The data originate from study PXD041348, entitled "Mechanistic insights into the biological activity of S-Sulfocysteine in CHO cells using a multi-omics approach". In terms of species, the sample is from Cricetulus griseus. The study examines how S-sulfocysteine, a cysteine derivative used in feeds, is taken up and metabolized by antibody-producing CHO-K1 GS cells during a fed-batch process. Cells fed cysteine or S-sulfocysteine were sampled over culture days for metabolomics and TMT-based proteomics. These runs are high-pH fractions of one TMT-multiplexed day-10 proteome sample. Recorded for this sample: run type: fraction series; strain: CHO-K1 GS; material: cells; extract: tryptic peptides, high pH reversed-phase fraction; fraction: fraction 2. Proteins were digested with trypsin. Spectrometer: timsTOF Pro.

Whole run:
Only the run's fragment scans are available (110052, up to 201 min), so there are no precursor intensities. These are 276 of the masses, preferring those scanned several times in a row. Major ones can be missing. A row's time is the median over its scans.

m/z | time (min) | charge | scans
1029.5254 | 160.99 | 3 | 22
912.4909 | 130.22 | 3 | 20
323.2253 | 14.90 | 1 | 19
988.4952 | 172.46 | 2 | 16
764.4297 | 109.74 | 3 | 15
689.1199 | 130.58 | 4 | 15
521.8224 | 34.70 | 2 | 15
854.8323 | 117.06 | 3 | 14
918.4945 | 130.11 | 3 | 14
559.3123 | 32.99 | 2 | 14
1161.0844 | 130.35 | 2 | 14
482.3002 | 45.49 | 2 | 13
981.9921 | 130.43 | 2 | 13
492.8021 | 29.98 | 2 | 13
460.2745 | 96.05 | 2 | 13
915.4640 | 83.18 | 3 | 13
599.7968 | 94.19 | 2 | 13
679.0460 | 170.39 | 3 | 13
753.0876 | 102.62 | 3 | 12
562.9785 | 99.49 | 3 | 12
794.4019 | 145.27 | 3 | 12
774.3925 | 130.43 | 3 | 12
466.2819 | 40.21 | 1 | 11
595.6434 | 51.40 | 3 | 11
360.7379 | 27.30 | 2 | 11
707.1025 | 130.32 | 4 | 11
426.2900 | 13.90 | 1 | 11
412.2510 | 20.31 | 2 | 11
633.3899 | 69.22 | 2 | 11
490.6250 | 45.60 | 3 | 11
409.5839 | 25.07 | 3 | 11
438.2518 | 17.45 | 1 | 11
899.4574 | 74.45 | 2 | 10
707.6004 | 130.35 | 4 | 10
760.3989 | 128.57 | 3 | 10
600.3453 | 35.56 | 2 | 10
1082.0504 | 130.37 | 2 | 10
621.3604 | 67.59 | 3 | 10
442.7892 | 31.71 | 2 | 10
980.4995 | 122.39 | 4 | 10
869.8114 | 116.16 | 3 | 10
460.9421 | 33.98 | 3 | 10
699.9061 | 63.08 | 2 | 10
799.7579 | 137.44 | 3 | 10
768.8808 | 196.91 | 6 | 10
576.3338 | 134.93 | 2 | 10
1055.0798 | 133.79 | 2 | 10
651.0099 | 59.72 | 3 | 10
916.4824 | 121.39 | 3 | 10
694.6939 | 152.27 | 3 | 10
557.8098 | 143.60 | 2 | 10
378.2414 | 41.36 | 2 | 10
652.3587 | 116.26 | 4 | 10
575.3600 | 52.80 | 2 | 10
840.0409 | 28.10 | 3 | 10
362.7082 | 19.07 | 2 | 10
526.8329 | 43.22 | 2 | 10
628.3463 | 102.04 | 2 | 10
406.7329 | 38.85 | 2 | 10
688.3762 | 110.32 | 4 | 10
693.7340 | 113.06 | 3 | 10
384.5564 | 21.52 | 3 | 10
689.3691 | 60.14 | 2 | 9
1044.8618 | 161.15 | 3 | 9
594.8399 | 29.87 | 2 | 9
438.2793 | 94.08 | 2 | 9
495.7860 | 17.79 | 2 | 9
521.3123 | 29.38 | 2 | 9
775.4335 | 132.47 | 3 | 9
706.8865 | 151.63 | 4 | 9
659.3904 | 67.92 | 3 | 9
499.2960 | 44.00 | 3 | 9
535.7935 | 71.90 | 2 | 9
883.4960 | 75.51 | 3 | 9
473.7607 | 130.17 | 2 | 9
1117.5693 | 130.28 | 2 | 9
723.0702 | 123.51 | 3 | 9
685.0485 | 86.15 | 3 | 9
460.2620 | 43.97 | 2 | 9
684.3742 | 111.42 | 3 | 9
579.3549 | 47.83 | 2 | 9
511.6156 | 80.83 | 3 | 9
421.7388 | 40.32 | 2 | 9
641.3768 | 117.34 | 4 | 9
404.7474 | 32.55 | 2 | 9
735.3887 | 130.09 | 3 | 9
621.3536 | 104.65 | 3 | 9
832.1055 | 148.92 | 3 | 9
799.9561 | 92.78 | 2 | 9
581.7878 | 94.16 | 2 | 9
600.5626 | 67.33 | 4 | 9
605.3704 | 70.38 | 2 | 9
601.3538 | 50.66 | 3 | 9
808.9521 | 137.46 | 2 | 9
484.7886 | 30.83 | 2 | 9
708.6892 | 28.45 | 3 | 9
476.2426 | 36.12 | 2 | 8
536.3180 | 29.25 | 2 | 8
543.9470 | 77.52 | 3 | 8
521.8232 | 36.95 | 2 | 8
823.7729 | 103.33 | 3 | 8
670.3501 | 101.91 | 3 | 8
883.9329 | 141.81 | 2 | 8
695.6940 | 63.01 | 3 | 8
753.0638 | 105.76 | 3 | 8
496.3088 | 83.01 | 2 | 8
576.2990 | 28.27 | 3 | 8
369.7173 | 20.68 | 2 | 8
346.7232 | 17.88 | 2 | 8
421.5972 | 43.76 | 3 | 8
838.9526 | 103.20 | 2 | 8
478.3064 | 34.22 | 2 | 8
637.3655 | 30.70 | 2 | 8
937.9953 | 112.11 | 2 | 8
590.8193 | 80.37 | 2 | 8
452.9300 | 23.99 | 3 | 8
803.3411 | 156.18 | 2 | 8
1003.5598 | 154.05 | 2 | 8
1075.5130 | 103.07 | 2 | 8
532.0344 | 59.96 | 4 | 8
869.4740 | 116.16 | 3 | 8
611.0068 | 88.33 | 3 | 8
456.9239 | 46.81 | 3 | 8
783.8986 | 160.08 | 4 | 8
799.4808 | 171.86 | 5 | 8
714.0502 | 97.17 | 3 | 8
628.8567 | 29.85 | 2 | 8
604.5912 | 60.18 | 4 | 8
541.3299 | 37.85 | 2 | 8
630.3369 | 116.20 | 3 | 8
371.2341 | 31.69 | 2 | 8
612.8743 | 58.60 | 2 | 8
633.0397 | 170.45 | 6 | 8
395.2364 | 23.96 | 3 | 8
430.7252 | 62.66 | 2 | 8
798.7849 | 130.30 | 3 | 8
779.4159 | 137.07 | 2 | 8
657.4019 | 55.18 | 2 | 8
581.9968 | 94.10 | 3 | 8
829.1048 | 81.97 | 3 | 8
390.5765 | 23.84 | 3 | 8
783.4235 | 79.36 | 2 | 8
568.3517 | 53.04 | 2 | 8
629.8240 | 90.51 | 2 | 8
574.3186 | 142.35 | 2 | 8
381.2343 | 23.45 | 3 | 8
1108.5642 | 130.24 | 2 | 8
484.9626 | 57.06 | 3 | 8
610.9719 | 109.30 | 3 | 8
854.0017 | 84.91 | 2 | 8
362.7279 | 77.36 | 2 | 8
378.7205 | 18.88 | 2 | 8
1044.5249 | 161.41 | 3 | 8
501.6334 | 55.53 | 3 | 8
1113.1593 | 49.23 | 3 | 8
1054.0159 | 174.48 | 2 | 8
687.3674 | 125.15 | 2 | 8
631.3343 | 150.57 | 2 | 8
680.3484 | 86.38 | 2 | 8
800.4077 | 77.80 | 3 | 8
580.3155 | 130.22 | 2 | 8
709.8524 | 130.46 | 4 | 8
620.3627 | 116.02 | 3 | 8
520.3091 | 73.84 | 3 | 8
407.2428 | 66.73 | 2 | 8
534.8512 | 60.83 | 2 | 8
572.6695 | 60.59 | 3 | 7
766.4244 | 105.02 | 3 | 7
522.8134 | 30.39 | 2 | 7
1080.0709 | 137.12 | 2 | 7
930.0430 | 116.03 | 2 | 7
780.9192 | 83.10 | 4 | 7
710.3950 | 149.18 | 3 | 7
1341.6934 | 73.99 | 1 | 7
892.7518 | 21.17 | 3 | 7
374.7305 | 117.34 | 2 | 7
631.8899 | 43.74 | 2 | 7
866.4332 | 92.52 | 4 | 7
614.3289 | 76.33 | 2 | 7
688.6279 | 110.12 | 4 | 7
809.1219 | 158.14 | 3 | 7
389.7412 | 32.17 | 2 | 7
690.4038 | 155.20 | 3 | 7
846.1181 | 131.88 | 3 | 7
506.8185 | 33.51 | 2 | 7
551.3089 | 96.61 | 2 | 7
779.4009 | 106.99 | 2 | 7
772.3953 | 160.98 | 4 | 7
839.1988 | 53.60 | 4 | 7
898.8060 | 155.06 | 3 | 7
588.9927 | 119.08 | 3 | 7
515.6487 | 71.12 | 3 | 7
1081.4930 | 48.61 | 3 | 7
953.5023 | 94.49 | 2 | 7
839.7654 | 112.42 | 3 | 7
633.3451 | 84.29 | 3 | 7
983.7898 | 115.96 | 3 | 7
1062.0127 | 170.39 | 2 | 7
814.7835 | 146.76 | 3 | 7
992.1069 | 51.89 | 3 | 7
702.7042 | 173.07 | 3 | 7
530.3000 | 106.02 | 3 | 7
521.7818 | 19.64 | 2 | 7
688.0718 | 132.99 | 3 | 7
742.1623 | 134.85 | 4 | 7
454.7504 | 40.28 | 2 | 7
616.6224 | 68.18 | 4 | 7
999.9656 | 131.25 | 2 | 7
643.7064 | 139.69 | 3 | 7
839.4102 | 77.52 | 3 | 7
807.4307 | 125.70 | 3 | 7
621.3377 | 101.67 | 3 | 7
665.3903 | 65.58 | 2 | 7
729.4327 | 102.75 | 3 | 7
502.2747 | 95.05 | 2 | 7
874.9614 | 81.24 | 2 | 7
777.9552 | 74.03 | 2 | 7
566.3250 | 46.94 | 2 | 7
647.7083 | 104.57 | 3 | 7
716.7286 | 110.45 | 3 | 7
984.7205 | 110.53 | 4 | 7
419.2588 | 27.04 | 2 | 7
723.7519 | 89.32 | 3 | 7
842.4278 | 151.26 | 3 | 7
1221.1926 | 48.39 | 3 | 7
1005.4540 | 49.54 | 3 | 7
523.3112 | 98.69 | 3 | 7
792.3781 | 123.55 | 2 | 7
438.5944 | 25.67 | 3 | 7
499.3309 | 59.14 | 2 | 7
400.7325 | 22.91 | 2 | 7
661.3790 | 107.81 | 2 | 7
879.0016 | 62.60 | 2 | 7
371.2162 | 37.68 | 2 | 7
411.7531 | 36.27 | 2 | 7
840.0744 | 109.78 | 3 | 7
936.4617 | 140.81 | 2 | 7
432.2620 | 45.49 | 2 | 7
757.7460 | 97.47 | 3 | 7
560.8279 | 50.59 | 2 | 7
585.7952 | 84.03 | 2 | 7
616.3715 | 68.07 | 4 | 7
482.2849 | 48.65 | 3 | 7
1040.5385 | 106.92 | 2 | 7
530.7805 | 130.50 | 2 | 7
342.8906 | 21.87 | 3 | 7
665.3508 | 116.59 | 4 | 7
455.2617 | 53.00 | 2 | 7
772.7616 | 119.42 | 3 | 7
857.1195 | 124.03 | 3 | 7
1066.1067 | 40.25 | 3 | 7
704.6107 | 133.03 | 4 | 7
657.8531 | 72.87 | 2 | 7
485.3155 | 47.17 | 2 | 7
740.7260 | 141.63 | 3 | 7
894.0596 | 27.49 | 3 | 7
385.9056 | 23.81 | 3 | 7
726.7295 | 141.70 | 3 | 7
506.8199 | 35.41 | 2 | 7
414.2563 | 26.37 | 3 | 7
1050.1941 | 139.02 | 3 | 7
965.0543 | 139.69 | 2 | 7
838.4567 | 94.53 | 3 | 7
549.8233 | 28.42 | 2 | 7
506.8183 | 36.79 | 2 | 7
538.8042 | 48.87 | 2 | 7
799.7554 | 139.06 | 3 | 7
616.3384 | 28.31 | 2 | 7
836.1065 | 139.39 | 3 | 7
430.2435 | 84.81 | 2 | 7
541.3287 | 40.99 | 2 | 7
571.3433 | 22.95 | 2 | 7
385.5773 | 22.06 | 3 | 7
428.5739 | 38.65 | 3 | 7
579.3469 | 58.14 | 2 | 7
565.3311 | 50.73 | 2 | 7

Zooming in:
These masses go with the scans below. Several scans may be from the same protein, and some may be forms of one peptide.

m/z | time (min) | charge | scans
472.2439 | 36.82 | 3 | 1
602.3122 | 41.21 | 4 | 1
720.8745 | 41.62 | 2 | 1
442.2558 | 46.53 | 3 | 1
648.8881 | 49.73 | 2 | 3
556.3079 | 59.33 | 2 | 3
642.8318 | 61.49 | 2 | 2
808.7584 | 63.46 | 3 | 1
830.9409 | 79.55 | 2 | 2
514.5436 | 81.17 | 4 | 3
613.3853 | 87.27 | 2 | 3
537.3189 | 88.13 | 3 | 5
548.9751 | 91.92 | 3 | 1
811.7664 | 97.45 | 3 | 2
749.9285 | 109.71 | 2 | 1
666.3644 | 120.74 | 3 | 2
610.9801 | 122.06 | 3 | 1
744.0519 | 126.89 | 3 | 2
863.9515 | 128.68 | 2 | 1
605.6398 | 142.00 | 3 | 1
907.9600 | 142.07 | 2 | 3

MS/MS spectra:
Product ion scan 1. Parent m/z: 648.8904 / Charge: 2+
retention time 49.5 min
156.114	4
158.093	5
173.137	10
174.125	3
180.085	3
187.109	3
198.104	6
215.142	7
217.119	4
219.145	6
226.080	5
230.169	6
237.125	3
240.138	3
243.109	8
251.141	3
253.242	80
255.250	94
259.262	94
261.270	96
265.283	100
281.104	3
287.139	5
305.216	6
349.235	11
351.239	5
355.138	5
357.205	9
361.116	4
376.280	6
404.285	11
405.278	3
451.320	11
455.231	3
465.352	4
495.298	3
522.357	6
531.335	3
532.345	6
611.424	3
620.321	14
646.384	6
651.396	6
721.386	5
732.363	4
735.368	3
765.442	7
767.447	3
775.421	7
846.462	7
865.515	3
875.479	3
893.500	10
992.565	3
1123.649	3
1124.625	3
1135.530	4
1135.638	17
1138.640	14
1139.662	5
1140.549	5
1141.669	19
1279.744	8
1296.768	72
Identified fragments: no ion series assigned
Hits: unassigned

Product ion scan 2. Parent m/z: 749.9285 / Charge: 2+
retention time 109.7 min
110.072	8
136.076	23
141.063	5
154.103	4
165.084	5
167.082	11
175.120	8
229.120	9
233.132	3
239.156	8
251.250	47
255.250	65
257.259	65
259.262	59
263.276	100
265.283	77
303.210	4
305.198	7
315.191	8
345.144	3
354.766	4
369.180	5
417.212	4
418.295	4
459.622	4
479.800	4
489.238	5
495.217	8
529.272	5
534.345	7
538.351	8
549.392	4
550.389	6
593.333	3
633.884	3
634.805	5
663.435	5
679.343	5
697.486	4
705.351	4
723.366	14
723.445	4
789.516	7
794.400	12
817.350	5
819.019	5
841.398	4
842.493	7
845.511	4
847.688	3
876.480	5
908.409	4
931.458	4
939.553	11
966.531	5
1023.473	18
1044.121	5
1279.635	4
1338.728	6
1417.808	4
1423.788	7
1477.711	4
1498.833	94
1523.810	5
Identified fragments: no ion series assigned
Hits: no peptide assigned
Seems to contain ions of: [TMTpro]-MDATANDVPSPYEVK[TMTpro] (3+, m/z 749.06): y2 550.39, b4 723.37, b5 794.40, y4 842.49, y5 939.55, b7 1023.47

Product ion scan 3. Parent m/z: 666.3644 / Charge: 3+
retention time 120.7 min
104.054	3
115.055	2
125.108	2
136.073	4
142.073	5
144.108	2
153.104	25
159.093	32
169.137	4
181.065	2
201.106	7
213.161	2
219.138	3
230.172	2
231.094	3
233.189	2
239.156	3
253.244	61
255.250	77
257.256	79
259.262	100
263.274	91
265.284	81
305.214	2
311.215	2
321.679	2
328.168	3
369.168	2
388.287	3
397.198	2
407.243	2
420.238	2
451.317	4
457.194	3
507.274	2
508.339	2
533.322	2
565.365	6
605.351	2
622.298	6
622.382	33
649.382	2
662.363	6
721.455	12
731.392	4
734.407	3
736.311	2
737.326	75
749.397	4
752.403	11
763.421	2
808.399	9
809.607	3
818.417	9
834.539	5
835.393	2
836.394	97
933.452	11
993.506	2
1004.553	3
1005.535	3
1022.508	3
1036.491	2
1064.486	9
Identified fragments:
mz,ion
104.05,imm(M)
305.21,cleaved tag
328.17,int(VPM)
420.24,b1
451.32,y1
507.27,b2
565.37,y2
605.35,y3-NH3
622.30,b3
622.38,y3
721.46,y4
737.33,b4
808.40,a5
834.54,y5
836.39,b5
933.45,b6
1036.49,a7
1064.49,b7
Hits:
1. [TMTpro]-DSDDVPMVLVGNK[TMTpro], 0.99
From: Cold shock domain-containing protein E1 (I79_013072, G3HQH1)

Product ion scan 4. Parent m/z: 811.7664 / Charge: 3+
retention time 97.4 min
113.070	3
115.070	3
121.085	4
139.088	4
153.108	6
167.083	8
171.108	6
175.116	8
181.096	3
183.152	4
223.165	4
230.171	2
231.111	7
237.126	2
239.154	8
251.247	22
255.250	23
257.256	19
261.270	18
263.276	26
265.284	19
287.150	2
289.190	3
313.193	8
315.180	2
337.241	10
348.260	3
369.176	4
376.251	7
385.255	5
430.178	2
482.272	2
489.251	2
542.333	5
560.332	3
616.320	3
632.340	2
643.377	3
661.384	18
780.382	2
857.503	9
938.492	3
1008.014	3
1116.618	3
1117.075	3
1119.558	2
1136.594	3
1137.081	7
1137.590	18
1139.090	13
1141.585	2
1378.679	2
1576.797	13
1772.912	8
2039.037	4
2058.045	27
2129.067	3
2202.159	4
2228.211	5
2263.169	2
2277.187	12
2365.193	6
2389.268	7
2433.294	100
Identified fragments:
mz,ion
175.12,y1
348.26,a1
376.25,b1
385.26,y3
542.33,b3-H2O
560.33,b3
616.32,y10++
643.38,b4-H2O
661.38,b4
780.38,y13-NH3++
857.50,b6
1378.68,y11
1576.80,y13
1772.91,y15
2058.05,y18
2129.07,b17-NH3
2433.29,prec
Hits:
1. [TMTpro]-APSTPVPTFTTTEEERPLR, 0.90
From: Soluble scavenger receptor cysteine-rich domain-containing protein SSC5D (Ssc5d, A0A9J7GIE1)

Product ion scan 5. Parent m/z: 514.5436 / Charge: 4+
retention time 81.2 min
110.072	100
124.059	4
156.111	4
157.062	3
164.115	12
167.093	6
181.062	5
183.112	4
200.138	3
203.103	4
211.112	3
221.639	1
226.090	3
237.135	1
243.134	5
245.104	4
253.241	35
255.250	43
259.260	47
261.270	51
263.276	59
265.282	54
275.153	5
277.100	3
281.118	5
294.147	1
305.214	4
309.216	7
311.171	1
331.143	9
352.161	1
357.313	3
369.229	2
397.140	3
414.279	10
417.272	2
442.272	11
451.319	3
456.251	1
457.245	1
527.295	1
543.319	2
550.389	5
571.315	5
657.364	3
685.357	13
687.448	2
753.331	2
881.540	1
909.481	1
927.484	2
Identified fragments:
mz,ion
110.07,imm(H)
221.64,b1++
305.21,cleaved tag
352.16,int(DVH)
414.28,a1
442.27,b1
451.32,y1
543.32,a2
550.39,y2
571.32,b2
657.36,a3
685.36,b3
687.45,y3
909.48,b5-H2O
927.48,b5
Hits:
1. [TMTpro]-HENLENIDVHVK[TMTpro], 0.99
From: Leukocyte elastase inhibitor (Serpinb1, G3GWX6)

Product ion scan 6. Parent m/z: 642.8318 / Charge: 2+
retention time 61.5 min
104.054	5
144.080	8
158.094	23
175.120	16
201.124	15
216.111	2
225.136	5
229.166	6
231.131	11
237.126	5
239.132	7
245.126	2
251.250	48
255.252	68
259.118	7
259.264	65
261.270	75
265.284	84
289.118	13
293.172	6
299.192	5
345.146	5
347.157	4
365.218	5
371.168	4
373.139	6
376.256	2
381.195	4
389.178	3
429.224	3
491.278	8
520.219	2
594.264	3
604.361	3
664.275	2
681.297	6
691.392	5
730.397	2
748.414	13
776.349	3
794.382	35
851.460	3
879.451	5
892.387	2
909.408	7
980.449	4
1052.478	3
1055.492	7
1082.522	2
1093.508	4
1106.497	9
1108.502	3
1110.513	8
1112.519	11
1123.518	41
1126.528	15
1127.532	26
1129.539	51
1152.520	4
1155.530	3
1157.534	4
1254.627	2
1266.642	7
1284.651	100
Identified fragments:
mz,ion
104.05,imm(M)
158.09,y1-NH3
175.12,y1
245.13,y2-NH3
389.18,y4-NH3
491.28,b2
520.22,y5-NH3
594.26,y6
604.36,b3
664.28,y7-NH3
681.30,y7
691.39,b4
730.40,b5-H2O
748.41,b5
794.38,y8
851.46,a6
879.45,b6
892.39,y9-NH3
909.41,y9
1284.65,prec
Hits:
1. [TMTpro]-ADLSGMSGSR, 0.99
From: Leukocyte elastase inhibitor (Serpinb1, G3GWX6)

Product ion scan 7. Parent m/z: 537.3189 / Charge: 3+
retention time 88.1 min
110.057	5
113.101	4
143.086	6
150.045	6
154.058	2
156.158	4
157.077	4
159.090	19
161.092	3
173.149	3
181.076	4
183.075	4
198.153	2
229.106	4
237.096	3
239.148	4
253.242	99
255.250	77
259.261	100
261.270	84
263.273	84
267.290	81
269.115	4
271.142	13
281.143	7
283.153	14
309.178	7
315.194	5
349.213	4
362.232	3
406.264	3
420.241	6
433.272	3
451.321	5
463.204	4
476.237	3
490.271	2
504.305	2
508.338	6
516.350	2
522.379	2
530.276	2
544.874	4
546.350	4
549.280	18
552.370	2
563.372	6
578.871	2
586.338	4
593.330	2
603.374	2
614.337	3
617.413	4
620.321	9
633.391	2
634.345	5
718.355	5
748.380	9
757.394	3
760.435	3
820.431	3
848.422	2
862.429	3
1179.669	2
Identified fragments:
mz,ion
420.24,b1
451.32,y1
549.28,b2
620.32,b3
748.38,b4
862.43,b5
Hits:
1. [TMTpro]-DEAQNLALK[TMTpro], 0.90
From: CLIP-associating protein 2 isoform X12 (Clasp2, A0A9J7GUV6)

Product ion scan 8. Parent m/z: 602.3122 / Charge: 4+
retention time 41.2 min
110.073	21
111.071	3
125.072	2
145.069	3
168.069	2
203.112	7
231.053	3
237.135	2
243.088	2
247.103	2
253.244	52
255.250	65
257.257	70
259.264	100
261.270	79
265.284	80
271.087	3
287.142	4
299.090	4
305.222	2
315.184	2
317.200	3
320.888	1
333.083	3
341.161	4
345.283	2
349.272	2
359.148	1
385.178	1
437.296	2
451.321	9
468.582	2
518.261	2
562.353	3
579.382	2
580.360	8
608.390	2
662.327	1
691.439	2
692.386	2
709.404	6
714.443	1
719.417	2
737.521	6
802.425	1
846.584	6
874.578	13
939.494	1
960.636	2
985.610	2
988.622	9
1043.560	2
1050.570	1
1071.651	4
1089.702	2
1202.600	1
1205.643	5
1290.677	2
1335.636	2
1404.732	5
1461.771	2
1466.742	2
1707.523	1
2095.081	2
Identified fragments:
mz,ion
110.07,imm(H)
451.32,y1
562.35,y2-H2O
580.36,y2
692.39,y3-NH3
709.40,y3
737.52,b1
846.58,a2
874.58,b2
939.49,y5
960.64,a3
988.62,b3
1071.65,b4-CH4SO
Hits:
1. [TMTpro]-K[TMTpro]HNM[Oxidation]C[Carbamidomethyl]GDTEEEK[TMTpro], 0.90
From: Glutathione S-transferase (H671_1g2859, A0A061IJD0)

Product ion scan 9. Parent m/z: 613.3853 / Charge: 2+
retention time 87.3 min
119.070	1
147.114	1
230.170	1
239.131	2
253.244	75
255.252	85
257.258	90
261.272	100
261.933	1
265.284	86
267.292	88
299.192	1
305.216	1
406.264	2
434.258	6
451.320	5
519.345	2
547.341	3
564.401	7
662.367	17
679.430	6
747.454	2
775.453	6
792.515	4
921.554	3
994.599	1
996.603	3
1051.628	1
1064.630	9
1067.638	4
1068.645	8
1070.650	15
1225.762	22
Identified fragments: no ion series assigned
Hits: no reliable match

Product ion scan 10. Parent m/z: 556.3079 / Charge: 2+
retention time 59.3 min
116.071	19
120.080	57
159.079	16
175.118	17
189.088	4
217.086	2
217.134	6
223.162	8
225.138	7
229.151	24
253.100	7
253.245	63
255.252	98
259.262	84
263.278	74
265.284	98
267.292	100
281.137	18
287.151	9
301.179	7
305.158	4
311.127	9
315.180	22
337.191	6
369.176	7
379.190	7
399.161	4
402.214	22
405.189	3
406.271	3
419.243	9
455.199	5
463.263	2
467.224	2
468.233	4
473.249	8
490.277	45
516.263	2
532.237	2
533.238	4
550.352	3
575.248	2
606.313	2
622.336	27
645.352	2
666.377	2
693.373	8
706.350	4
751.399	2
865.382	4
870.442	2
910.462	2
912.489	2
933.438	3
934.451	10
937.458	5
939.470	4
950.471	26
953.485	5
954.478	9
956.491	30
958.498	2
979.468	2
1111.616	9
Identified fragments:
mz,ion
120.08,imm(F)
175.12,y1
305.16,y2-NH3
402.21,y3-NH3
419.24,y3
473.25,y4-NH3
490.28,y4
622.34,b3
693.37,b4
706.35,y6
Hits:
1. [TMTpro]-TTDAPFR, 0.95
From: Leukocyte elastase inhibitor (Serpinb1, G3GWX6)

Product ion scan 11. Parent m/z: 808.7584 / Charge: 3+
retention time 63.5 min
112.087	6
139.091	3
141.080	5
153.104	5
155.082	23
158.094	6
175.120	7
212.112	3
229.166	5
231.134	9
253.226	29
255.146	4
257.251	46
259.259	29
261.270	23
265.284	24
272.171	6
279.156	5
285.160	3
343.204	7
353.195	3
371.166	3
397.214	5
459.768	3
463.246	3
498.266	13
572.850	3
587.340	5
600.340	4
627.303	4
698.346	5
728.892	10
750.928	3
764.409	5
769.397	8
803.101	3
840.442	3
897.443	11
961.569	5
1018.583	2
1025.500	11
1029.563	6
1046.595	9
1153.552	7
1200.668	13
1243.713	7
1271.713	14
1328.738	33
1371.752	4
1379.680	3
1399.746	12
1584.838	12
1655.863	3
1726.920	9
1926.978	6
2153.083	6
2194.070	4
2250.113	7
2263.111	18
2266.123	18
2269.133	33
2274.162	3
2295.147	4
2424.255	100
Identified fragments:
mz,ion
112.09,imm(R-NH3)
158.09,y1-NH3
175.12,y1
255.15,y2-NH3
272.17,y2
459.77,b6++
498.27,y4
627.30,y5
698.35,y6
728.89,b14++
764.41,b15++
769.40,y7
897.44,y9
1025.50,y11
1029.56,b8-NH3
1046.60,b8
1153.55,y13
1200.67,b10
1243.71,a11
1271.71,b11
1328.74,b12
1399.75,b13
1584.84,b16
1655.86,b17
1726.92,b18
1926.98,b20
2153.08,b22
2250.11,b23
2424.26,prec
Hits:
1. [TMTpro]-LRGDTAAGPGAGAGAGAAAEPEPR, 0.99
From: Nucleoredoxin (Nxn, A0A8C2M2Q5)

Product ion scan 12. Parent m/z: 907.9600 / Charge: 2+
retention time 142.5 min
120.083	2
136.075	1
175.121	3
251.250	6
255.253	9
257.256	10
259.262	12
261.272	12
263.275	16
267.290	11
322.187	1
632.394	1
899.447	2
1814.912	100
Identified fragments:
mz,ion
120.08,imm(F)
175.12,y1
322.19,y2
632.39,b3
899.45,prec-NH3++
1814.91,prec
Hits:
1. [TMTpro]-VDIMENQIMDFR, 0.90
From: Glutathione S-transferase (H671_1g2859, A0A061IJD0)

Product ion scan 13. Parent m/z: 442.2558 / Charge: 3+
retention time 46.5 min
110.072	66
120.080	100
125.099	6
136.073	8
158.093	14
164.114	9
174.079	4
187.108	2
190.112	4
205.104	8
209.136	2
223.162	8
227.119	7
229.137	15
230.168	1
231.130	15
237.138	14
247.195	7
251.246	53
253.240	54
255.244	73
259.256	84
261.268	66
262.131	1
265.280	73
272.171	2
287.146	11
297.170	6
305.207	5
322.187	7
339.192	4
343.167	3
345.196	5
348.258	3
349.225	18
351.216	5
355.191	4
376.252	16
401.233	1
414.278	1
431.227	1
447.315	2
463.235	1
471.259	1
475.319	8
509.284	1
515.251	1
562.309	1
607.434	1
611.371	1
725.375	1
Identified fragments:
mz,ion
110.07,imm(H)
158.09,y1-NH3
272.17,y2
348.26,a1
376.25,b1
475.32,b2
515.25,y4
Hits:
1. [TMTpro]-AVHVVNEPR, 0.75
2. other, 0.25
From: Alpha-tocopherol transfer protein-like (Ttpal, G3I0S6), if the peptide is right

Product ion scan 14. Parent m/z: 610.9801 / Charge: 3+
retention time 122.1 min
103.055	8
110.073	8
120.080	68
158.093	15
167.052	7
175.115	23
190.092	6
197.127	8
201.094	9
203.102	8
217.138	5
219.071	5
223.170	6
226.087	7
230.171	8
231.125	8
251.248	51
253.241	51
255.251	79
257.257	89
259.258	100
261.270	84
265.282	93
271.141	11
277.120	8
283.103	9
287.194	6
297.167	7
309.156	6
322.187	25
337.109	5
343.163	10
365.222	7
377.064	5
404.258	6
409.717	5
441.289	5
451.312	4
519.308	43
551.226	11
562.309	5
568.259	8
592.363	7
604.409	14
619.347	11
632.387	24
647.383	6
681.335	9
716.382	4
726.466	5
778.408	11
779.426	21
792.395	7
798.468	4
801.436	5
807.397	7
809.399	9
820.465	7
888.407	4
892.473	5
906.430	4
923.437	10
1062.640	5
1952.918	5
Identified fragments:
mz,ion
120.08,imm(F)
158.09,y1-NH3
322.19,y2
519.31,b2
551.23,y4-NH3
568.26,y4
632.39,b3
681.34,y5
779.43,b4
809.40,y6
923.44,y7
Hits:
1. [TMTpro]-VDIM[Oxidation]ENQIMDFR, 0.90
From: Glutathione S-transferase (H671_1g2859, A0A061IJD0)

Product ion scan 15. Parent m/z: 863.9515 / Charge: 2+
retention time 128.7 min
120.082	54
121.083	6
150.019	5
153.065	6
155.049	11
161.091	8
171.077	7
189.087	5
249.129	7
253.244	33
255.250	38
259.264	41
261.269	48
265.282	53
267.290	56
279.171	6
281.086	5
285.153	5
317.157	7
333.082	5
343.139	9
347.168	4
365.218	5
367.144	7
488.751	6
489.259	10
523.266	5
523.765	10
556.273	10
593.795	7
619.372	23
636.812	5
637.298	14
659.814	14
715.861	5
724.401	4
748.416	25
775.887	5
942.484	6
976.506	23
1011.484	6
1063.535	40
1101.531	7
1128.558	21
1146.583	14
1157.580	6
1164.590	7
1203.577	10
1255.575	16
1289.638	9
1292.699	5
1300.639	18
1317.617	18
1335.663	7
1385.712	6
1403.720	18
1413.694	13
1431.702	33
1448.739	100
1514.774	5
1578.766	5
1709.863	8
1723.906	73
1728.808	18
Identified fragments:
mz,ion
120.08,imm(F)
279.17,y2
619.37,b3
748.42,b4
976.51,b6
1063.54,b7
1146.58,b8-H2O
1164.59,b8
1203.58,b9-H2O
1317.62,b10-H2O
1335.66,b10
1431.70,b11-NH3
1448.74,b11
1578.77,b12-NH3
Hits:
1. [TMTpro]-SLNENNSTGNIFI, 0.99
From: Leukocyte elastase inhibitor (Serpinb1, G3GWX6)

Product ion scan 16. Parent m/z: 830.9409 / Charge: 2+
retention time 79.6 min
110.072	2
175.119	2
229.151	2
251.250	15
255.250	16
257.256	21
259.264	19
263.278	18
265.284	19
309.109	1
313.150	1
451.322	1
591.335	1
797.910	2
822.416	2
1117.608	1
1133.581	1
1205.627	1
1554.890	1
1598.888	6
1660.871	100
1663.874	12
Identified fragments:
mz,ion
175.12,y1
822.42,prec-NH3++
1133.58,b9
1660.87,prec
Hits:
1. [TMTpro]-ELGC[Carbamidomethyl]GGALAAPGGAR, 0.60
2. other, 0.40
From: Soluble scavenger receptor cysteine-rich domain-containing protein SSC5D (Ssc5d, A0A9J7GIE1), if the peptide is right

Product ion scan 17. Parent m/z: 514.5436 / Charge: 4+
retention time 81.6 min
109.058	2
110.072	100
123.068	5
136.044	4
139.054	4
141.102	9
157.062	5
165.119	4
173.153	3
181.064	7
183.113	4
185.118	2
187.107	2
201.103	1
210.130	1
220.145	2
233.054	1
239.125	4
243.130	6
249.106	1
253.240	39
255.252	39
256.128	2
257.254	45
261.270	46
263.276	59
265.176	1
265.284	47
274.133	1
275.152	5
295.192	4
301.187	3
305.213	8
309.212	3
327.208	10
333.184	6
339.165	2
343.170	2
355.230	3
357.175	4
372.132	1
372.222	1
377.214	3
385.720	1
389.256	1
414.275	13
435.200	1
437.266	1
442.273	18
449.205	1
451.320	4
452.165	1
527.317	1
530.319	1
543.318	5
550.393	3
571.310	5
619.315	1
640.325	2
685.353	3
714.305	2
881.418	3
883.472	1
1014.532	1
Same precursor as scan 5 and at about the same time. The peaks in common include scan 5's b1, b2, b3, y1 and y2.
Identified fragments:
mz,ion
110.07,imm(H)
301.19,y5+++
305.21,cleaved tag
339.17,int(ENL-H2O)
357.18,int(ENL)
414.28,a1
442.27,b1
451.32,y1
543.32,a2
550.39,y2
571.31,b2
685.35,b3
Hits:
1. [TMTpro]-HENLENIDVHVK[TMTpro], 0.95
From: Leukocyte elastase inhibitor (Serpinb1, G3GWX6)

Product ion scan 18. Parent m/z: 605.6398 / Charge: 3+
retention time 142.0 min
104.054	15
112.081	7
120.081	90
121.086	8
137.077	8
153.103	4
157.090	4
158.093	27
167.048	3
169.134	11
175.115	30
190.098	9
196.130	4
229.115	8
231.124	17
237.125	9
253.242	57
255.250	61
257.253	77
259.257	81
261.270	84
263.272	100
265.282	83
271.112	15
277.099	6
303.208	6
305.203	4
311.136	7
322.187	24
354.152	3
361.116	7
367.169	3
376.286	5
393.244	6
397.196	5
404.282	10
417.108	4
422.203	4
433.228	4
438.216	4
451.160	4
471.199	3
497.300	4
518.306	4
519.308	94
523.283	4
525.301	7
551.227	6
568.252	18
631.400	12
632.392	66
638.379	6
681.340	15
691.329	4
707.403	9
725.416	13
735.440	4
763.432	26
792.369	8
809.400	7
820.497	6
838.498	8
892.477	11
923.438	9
Compared with scan 14, this peptide measures about 16.02 Da lighter. Recurring here: that scan's b2, b3, y2, y4, y5, y6 and y7.
Identified fragments:
mz,ion
104.05,imm(M)
120.08,imm(F)
121.09,imm(F) iso1
158.09,y1-NH3
322.19,y2
376.29,a1
404.28,b1
519.31,b2
551.23,y4-NH3
568.25,y4
632.39,b3
681.34,y5
735.44,a4
763.43,b4
792.37,y6-NH3
809.40,y6
892.48,b5
923.44,y7
Hits:
1. [TMTpro]-VDIMENQIMDFR, 0.99
From: Glutathione S-transferase (H671_1g2859, A0A061IJD0)

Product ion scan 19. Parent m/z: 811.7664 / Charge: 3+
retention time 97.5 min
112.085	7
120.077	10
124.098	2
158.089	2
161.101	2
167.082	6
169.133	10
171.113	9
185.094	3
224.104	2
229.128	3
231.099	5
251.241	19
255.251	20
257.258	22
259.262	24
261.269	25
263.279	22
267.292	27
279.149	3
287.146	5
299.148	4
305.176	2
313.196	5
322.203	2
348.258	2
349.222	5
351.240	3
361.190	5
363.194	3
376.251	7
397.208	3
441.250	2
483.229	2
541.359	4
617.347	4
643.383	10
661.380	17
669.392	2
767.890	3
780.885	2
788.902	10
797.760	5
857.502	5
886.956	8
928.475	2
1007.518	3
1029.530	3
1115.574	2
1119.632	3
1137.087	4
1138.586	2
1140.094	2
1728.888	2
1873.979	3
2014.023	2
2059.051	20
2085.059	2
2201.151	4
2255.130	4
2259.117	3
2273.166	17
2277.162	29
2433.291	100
Same precursor as scan 4 and at about the same time. Shared peaks include scan 4's b1, b4 and b6.
Identified fragments:
mz,ion
112.09,imm(R-NH3)
348.26,a1
376.25,b1
541.36,y4
643.38,b4-H2O
661.38,b4
788.90,y13++
857.50,b6
886.96,y15++
928.48,y7
1029.53,y8
1873.98,y16
2433.29,prec
Hits:
1. [TMTpro]-APSTPVPTFTTTEEERPLR, 0.90
From: Soluble scavenger receptor cysteine-rich domain-containing protein SSC5D (Ssc5d, A0A9J7GIE1)

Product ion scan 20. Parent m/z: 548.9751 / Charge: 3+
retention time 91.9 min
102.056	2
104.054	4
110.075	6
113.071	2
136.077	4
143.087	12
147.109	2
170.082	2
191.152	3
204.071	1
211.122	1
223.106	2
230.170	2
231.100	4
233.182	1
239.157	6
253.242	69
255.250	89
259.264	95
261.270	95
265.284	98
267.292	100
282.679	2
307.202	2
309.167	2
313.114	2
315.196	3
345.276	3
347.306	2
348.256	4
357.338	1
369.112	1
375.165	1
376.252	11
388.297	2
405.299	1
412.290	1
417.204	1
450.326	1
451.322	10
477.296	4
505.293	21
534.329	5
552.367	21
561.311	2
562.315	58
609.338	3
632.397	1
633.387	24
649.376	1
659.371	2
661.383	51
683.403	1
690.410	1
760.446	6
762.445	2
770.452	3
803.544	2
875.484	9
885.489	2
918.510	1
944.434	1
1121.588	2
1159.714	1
Identified fragments:
mz,ion
102.06,imm(E)
104.05,imm(M)
348.26,a1
376.25,b1
451.32,y1
477.30,a2
505.29,b2
534.33,a3
552.37,y2
562.32,b3
633.39,a4
661.38,b4
683.40,y3
760.45,b5
770.45,y4
875.48,b6
Hits:
1. [TMTpro]-AEGVVDSMTK[TMTpro], 0.99
From: Leukocyte elastase inhibitor (Serpinb1, G3GWX6)

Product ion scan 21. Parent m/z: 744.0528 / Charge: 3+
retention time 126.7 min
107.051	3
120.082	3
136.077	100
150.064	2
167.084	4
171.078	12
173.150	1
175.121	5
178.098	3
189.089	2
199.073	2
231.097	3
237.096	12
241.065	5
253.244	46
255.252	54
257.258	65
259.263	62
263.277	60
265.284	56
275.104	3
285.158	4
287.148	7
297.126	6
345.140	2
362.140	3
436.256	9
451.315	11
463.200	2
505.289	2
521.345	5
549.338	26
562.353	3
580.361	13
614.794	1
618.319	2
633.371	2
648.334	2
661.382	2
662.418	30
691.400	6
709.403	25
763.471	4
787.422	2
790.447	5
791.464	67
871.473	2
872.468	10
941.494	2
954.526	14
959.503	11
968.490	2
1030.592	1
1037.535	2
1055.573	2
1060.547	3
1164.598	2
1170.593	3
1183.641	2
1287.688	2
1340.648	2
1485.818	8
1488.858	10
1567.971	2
Identified fragments:
mz,ion
136.08,imm(Y)
436.26,b1
451.32,y1
521.35,a2
549.34,b2
562.35,y2-H2O
580.36,y2
662.42,b3
691.40,y3-H2O
709.40,y3
763.47,a4
791.46,b4
872.47,y4
941.49,y5-H2O
954.53,b5
959.50,y5
1055.57,b6
1060.55,y6
1170.59,b7
Hits:
1. [TMTpro]-MLLEYTDTSYEEK[TMTpro], 0.99
From: Glutathione S-transferase (H671_1g2859, A0A061IJD0)

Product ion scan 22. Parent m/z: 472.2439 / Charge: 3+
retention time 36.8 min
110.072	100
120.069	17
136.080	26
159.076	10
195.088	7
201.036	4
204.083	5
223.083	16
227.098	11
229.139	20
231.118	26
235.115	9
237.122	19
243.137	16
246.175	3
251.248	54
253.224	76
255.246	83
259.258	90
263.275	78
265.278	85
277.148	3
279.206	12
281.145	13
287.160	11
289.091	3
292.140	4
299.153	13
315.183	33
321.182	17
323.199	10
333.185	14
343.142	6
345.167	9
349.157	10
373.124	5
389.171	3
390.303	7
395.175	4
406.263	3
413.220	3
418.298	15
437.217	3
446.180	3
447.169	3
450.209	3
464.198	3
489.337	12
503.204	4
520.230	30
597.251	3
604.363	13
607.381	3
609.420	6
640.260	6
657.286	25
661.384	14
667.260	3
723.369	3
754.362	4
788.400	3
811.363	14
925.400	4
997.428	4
Identified fragments:
mz,ion
110.07,imm(H)
292.14,int(GPH)
390.30,a1
418.30,b1
446.18,y4-NH3
489.34,b2
503.20,y5-NH3
520.23,y5
604.36,b3
640.26,y6-NH3
657.29,y6
661.38,b4
811.36,y8
997.43,y10
Hits:
1. [TMTpro]-LADGPHGC[Carbamidomethyl]AGR, 0.99
From: Soluble scavenger receptor cysteine-rich domain-containing protein SSC5D (Ssc5d, A0A9J7GIE1)

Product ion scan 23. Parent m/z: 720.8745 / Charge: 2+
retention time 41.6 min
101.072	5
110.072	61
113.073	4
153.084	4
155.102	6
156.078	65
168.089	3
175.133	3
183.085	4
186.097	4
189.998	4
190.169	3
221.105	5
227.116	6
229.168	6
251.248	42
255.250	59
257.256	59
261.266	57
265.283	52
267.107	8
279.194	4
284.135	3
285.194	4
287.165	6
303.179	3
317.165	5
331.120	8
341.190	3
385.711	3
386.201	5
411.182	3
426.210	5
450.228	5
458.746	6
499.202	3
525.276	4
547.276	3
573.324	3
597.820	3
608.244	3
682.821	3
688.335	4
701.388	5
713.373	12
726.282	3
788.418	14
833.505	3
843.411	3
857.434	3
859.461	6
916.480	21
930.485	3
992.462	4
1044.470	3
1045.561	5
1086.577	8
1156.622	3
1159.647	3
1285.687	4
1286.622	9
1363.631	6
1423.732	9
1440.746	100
Identified fragments:
mz,ion
101.07,imm(Q)
110.07,imm(H)
156.08,y1
267.11,y2-NH3
284.14,y2
426.21,y4
525.28,y5
573.32,b3
701.39,b5
788.42,b6
859.46,b7
916.48,b8
1086.58,b10
1285.69,b12
1440.75,prec
Hits:
1. [TMTpro]-GPNGASAGVAAQH, 0.99
From: Pyruvate dehydrogenase E1 component subunit beta (Pdhb, A0A8C2M8Y5)

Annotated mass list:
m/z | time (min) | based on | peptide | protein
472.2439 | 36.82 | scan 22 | [TMTpro]-LADGPHGC[Carbamidomethyl]AGR | Ssc5d
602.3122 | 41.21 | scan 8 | [TMTpro]-K[TMTpro]HNM[Oxidation]C[Carbamidomethyl]GDTEEEK[TMTpro] | Glutathione S-transferase (A0A061IJD0)
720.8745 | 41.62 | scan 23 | [TMTpro]-GPNGASAGVAAQH | Pdhb
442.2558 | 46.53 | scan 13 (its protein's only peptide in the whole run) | [TMTpro]-AVHVVNEPR (uncertain) | Ttpal, if the peptide is right (rests on one peptide)
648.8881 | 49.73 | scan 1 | unknown | -
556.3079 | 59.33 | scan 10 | [TMTpro]-TTDAPFR | Serpinb1
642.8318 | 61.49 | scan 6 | [TMTpro]-ADLSGMSGSR | Serpinb1
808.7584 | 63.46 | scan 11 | [TMTpro]-LRGDTAAGPGAGAGAGAAAEPEPR | Nxn
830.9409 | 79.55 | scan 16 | [TMTpro]-ELGC[Carbamidomethyl]GGALAAPGGAR (uncertain) | Ssc5d, if the peptide is right
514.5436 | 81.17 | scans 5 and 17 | [TMTpro]-HENLENIDVHVK[TMTpro] | Serpinb1
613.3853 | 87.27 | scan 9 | unknown | -
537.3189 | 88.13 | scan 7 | [TMTpro]-DEAQNLALK[TMTpro] | Clasp2
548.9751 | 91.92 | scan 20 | [TMTpro]-AEGVVDSMTK[TMTpro] | Serpinb1
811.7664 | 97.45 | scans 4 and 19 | [TMTpro]-APSTPVPTFTTTEEERPLR | Ssc5d
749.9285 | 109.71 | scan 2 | unknown | -
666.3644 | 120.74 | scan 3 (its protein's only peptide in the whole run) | [TMTpro]-DSDDVPMVLVGNK[TMTpro] | Cold shock domain-containing protein E1 (G3HQH1) (rests on one peptide)
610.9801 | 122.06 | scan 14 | [TMTpro]-VDIM[Oxidation]ENQIMDFR | Glutathione S-transferase (A0A061IJD0)
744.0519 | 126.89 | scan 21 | [TMTpro]-MLLEYTDTSYEEK[TMTpro] | Glutathione S-transferase (A0A061IJD0)
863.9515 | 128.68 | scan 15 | [TMTpro]-SLNENNSTGNIFI | Serpinb1
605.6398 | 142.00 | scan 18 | [TMTpro]-VDIMENQIMDFR | Glutathione S-transferase (A0A061IJD0)
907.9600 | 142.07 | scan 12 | [TMTpro]-VDIMENQIMDFR | Glutathione S-transferase (A0A061IJD0)

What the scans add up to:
- Scans 4, 19 and 22: 2 peptides of Soluble scavenger receptor cysteine-rich domain-containing protein SSC5D (Ssc5d, A0A9J7GIE1). These scans cover residues 22-32 and 1422-1440 of its 1443 residues. Scan 16 may belong here too.
- Scans 5, 6, 10, 15, 17 and 20: 5 peptides of Leukocyte elastase inhibitor (Serpinb1, G3GWX6). These scans cover residues 18-30, 149-158, 180-186, 261-272 and 302-311 of its 379 residues.
- Scans 8, 12, 14, 18 and 21: 3 peptides of Glutathione S-transferase (H671_1g2859, A0A061IJD0). These scans cover residues 25-37, 89-100 and 103-114 of its 248 residues.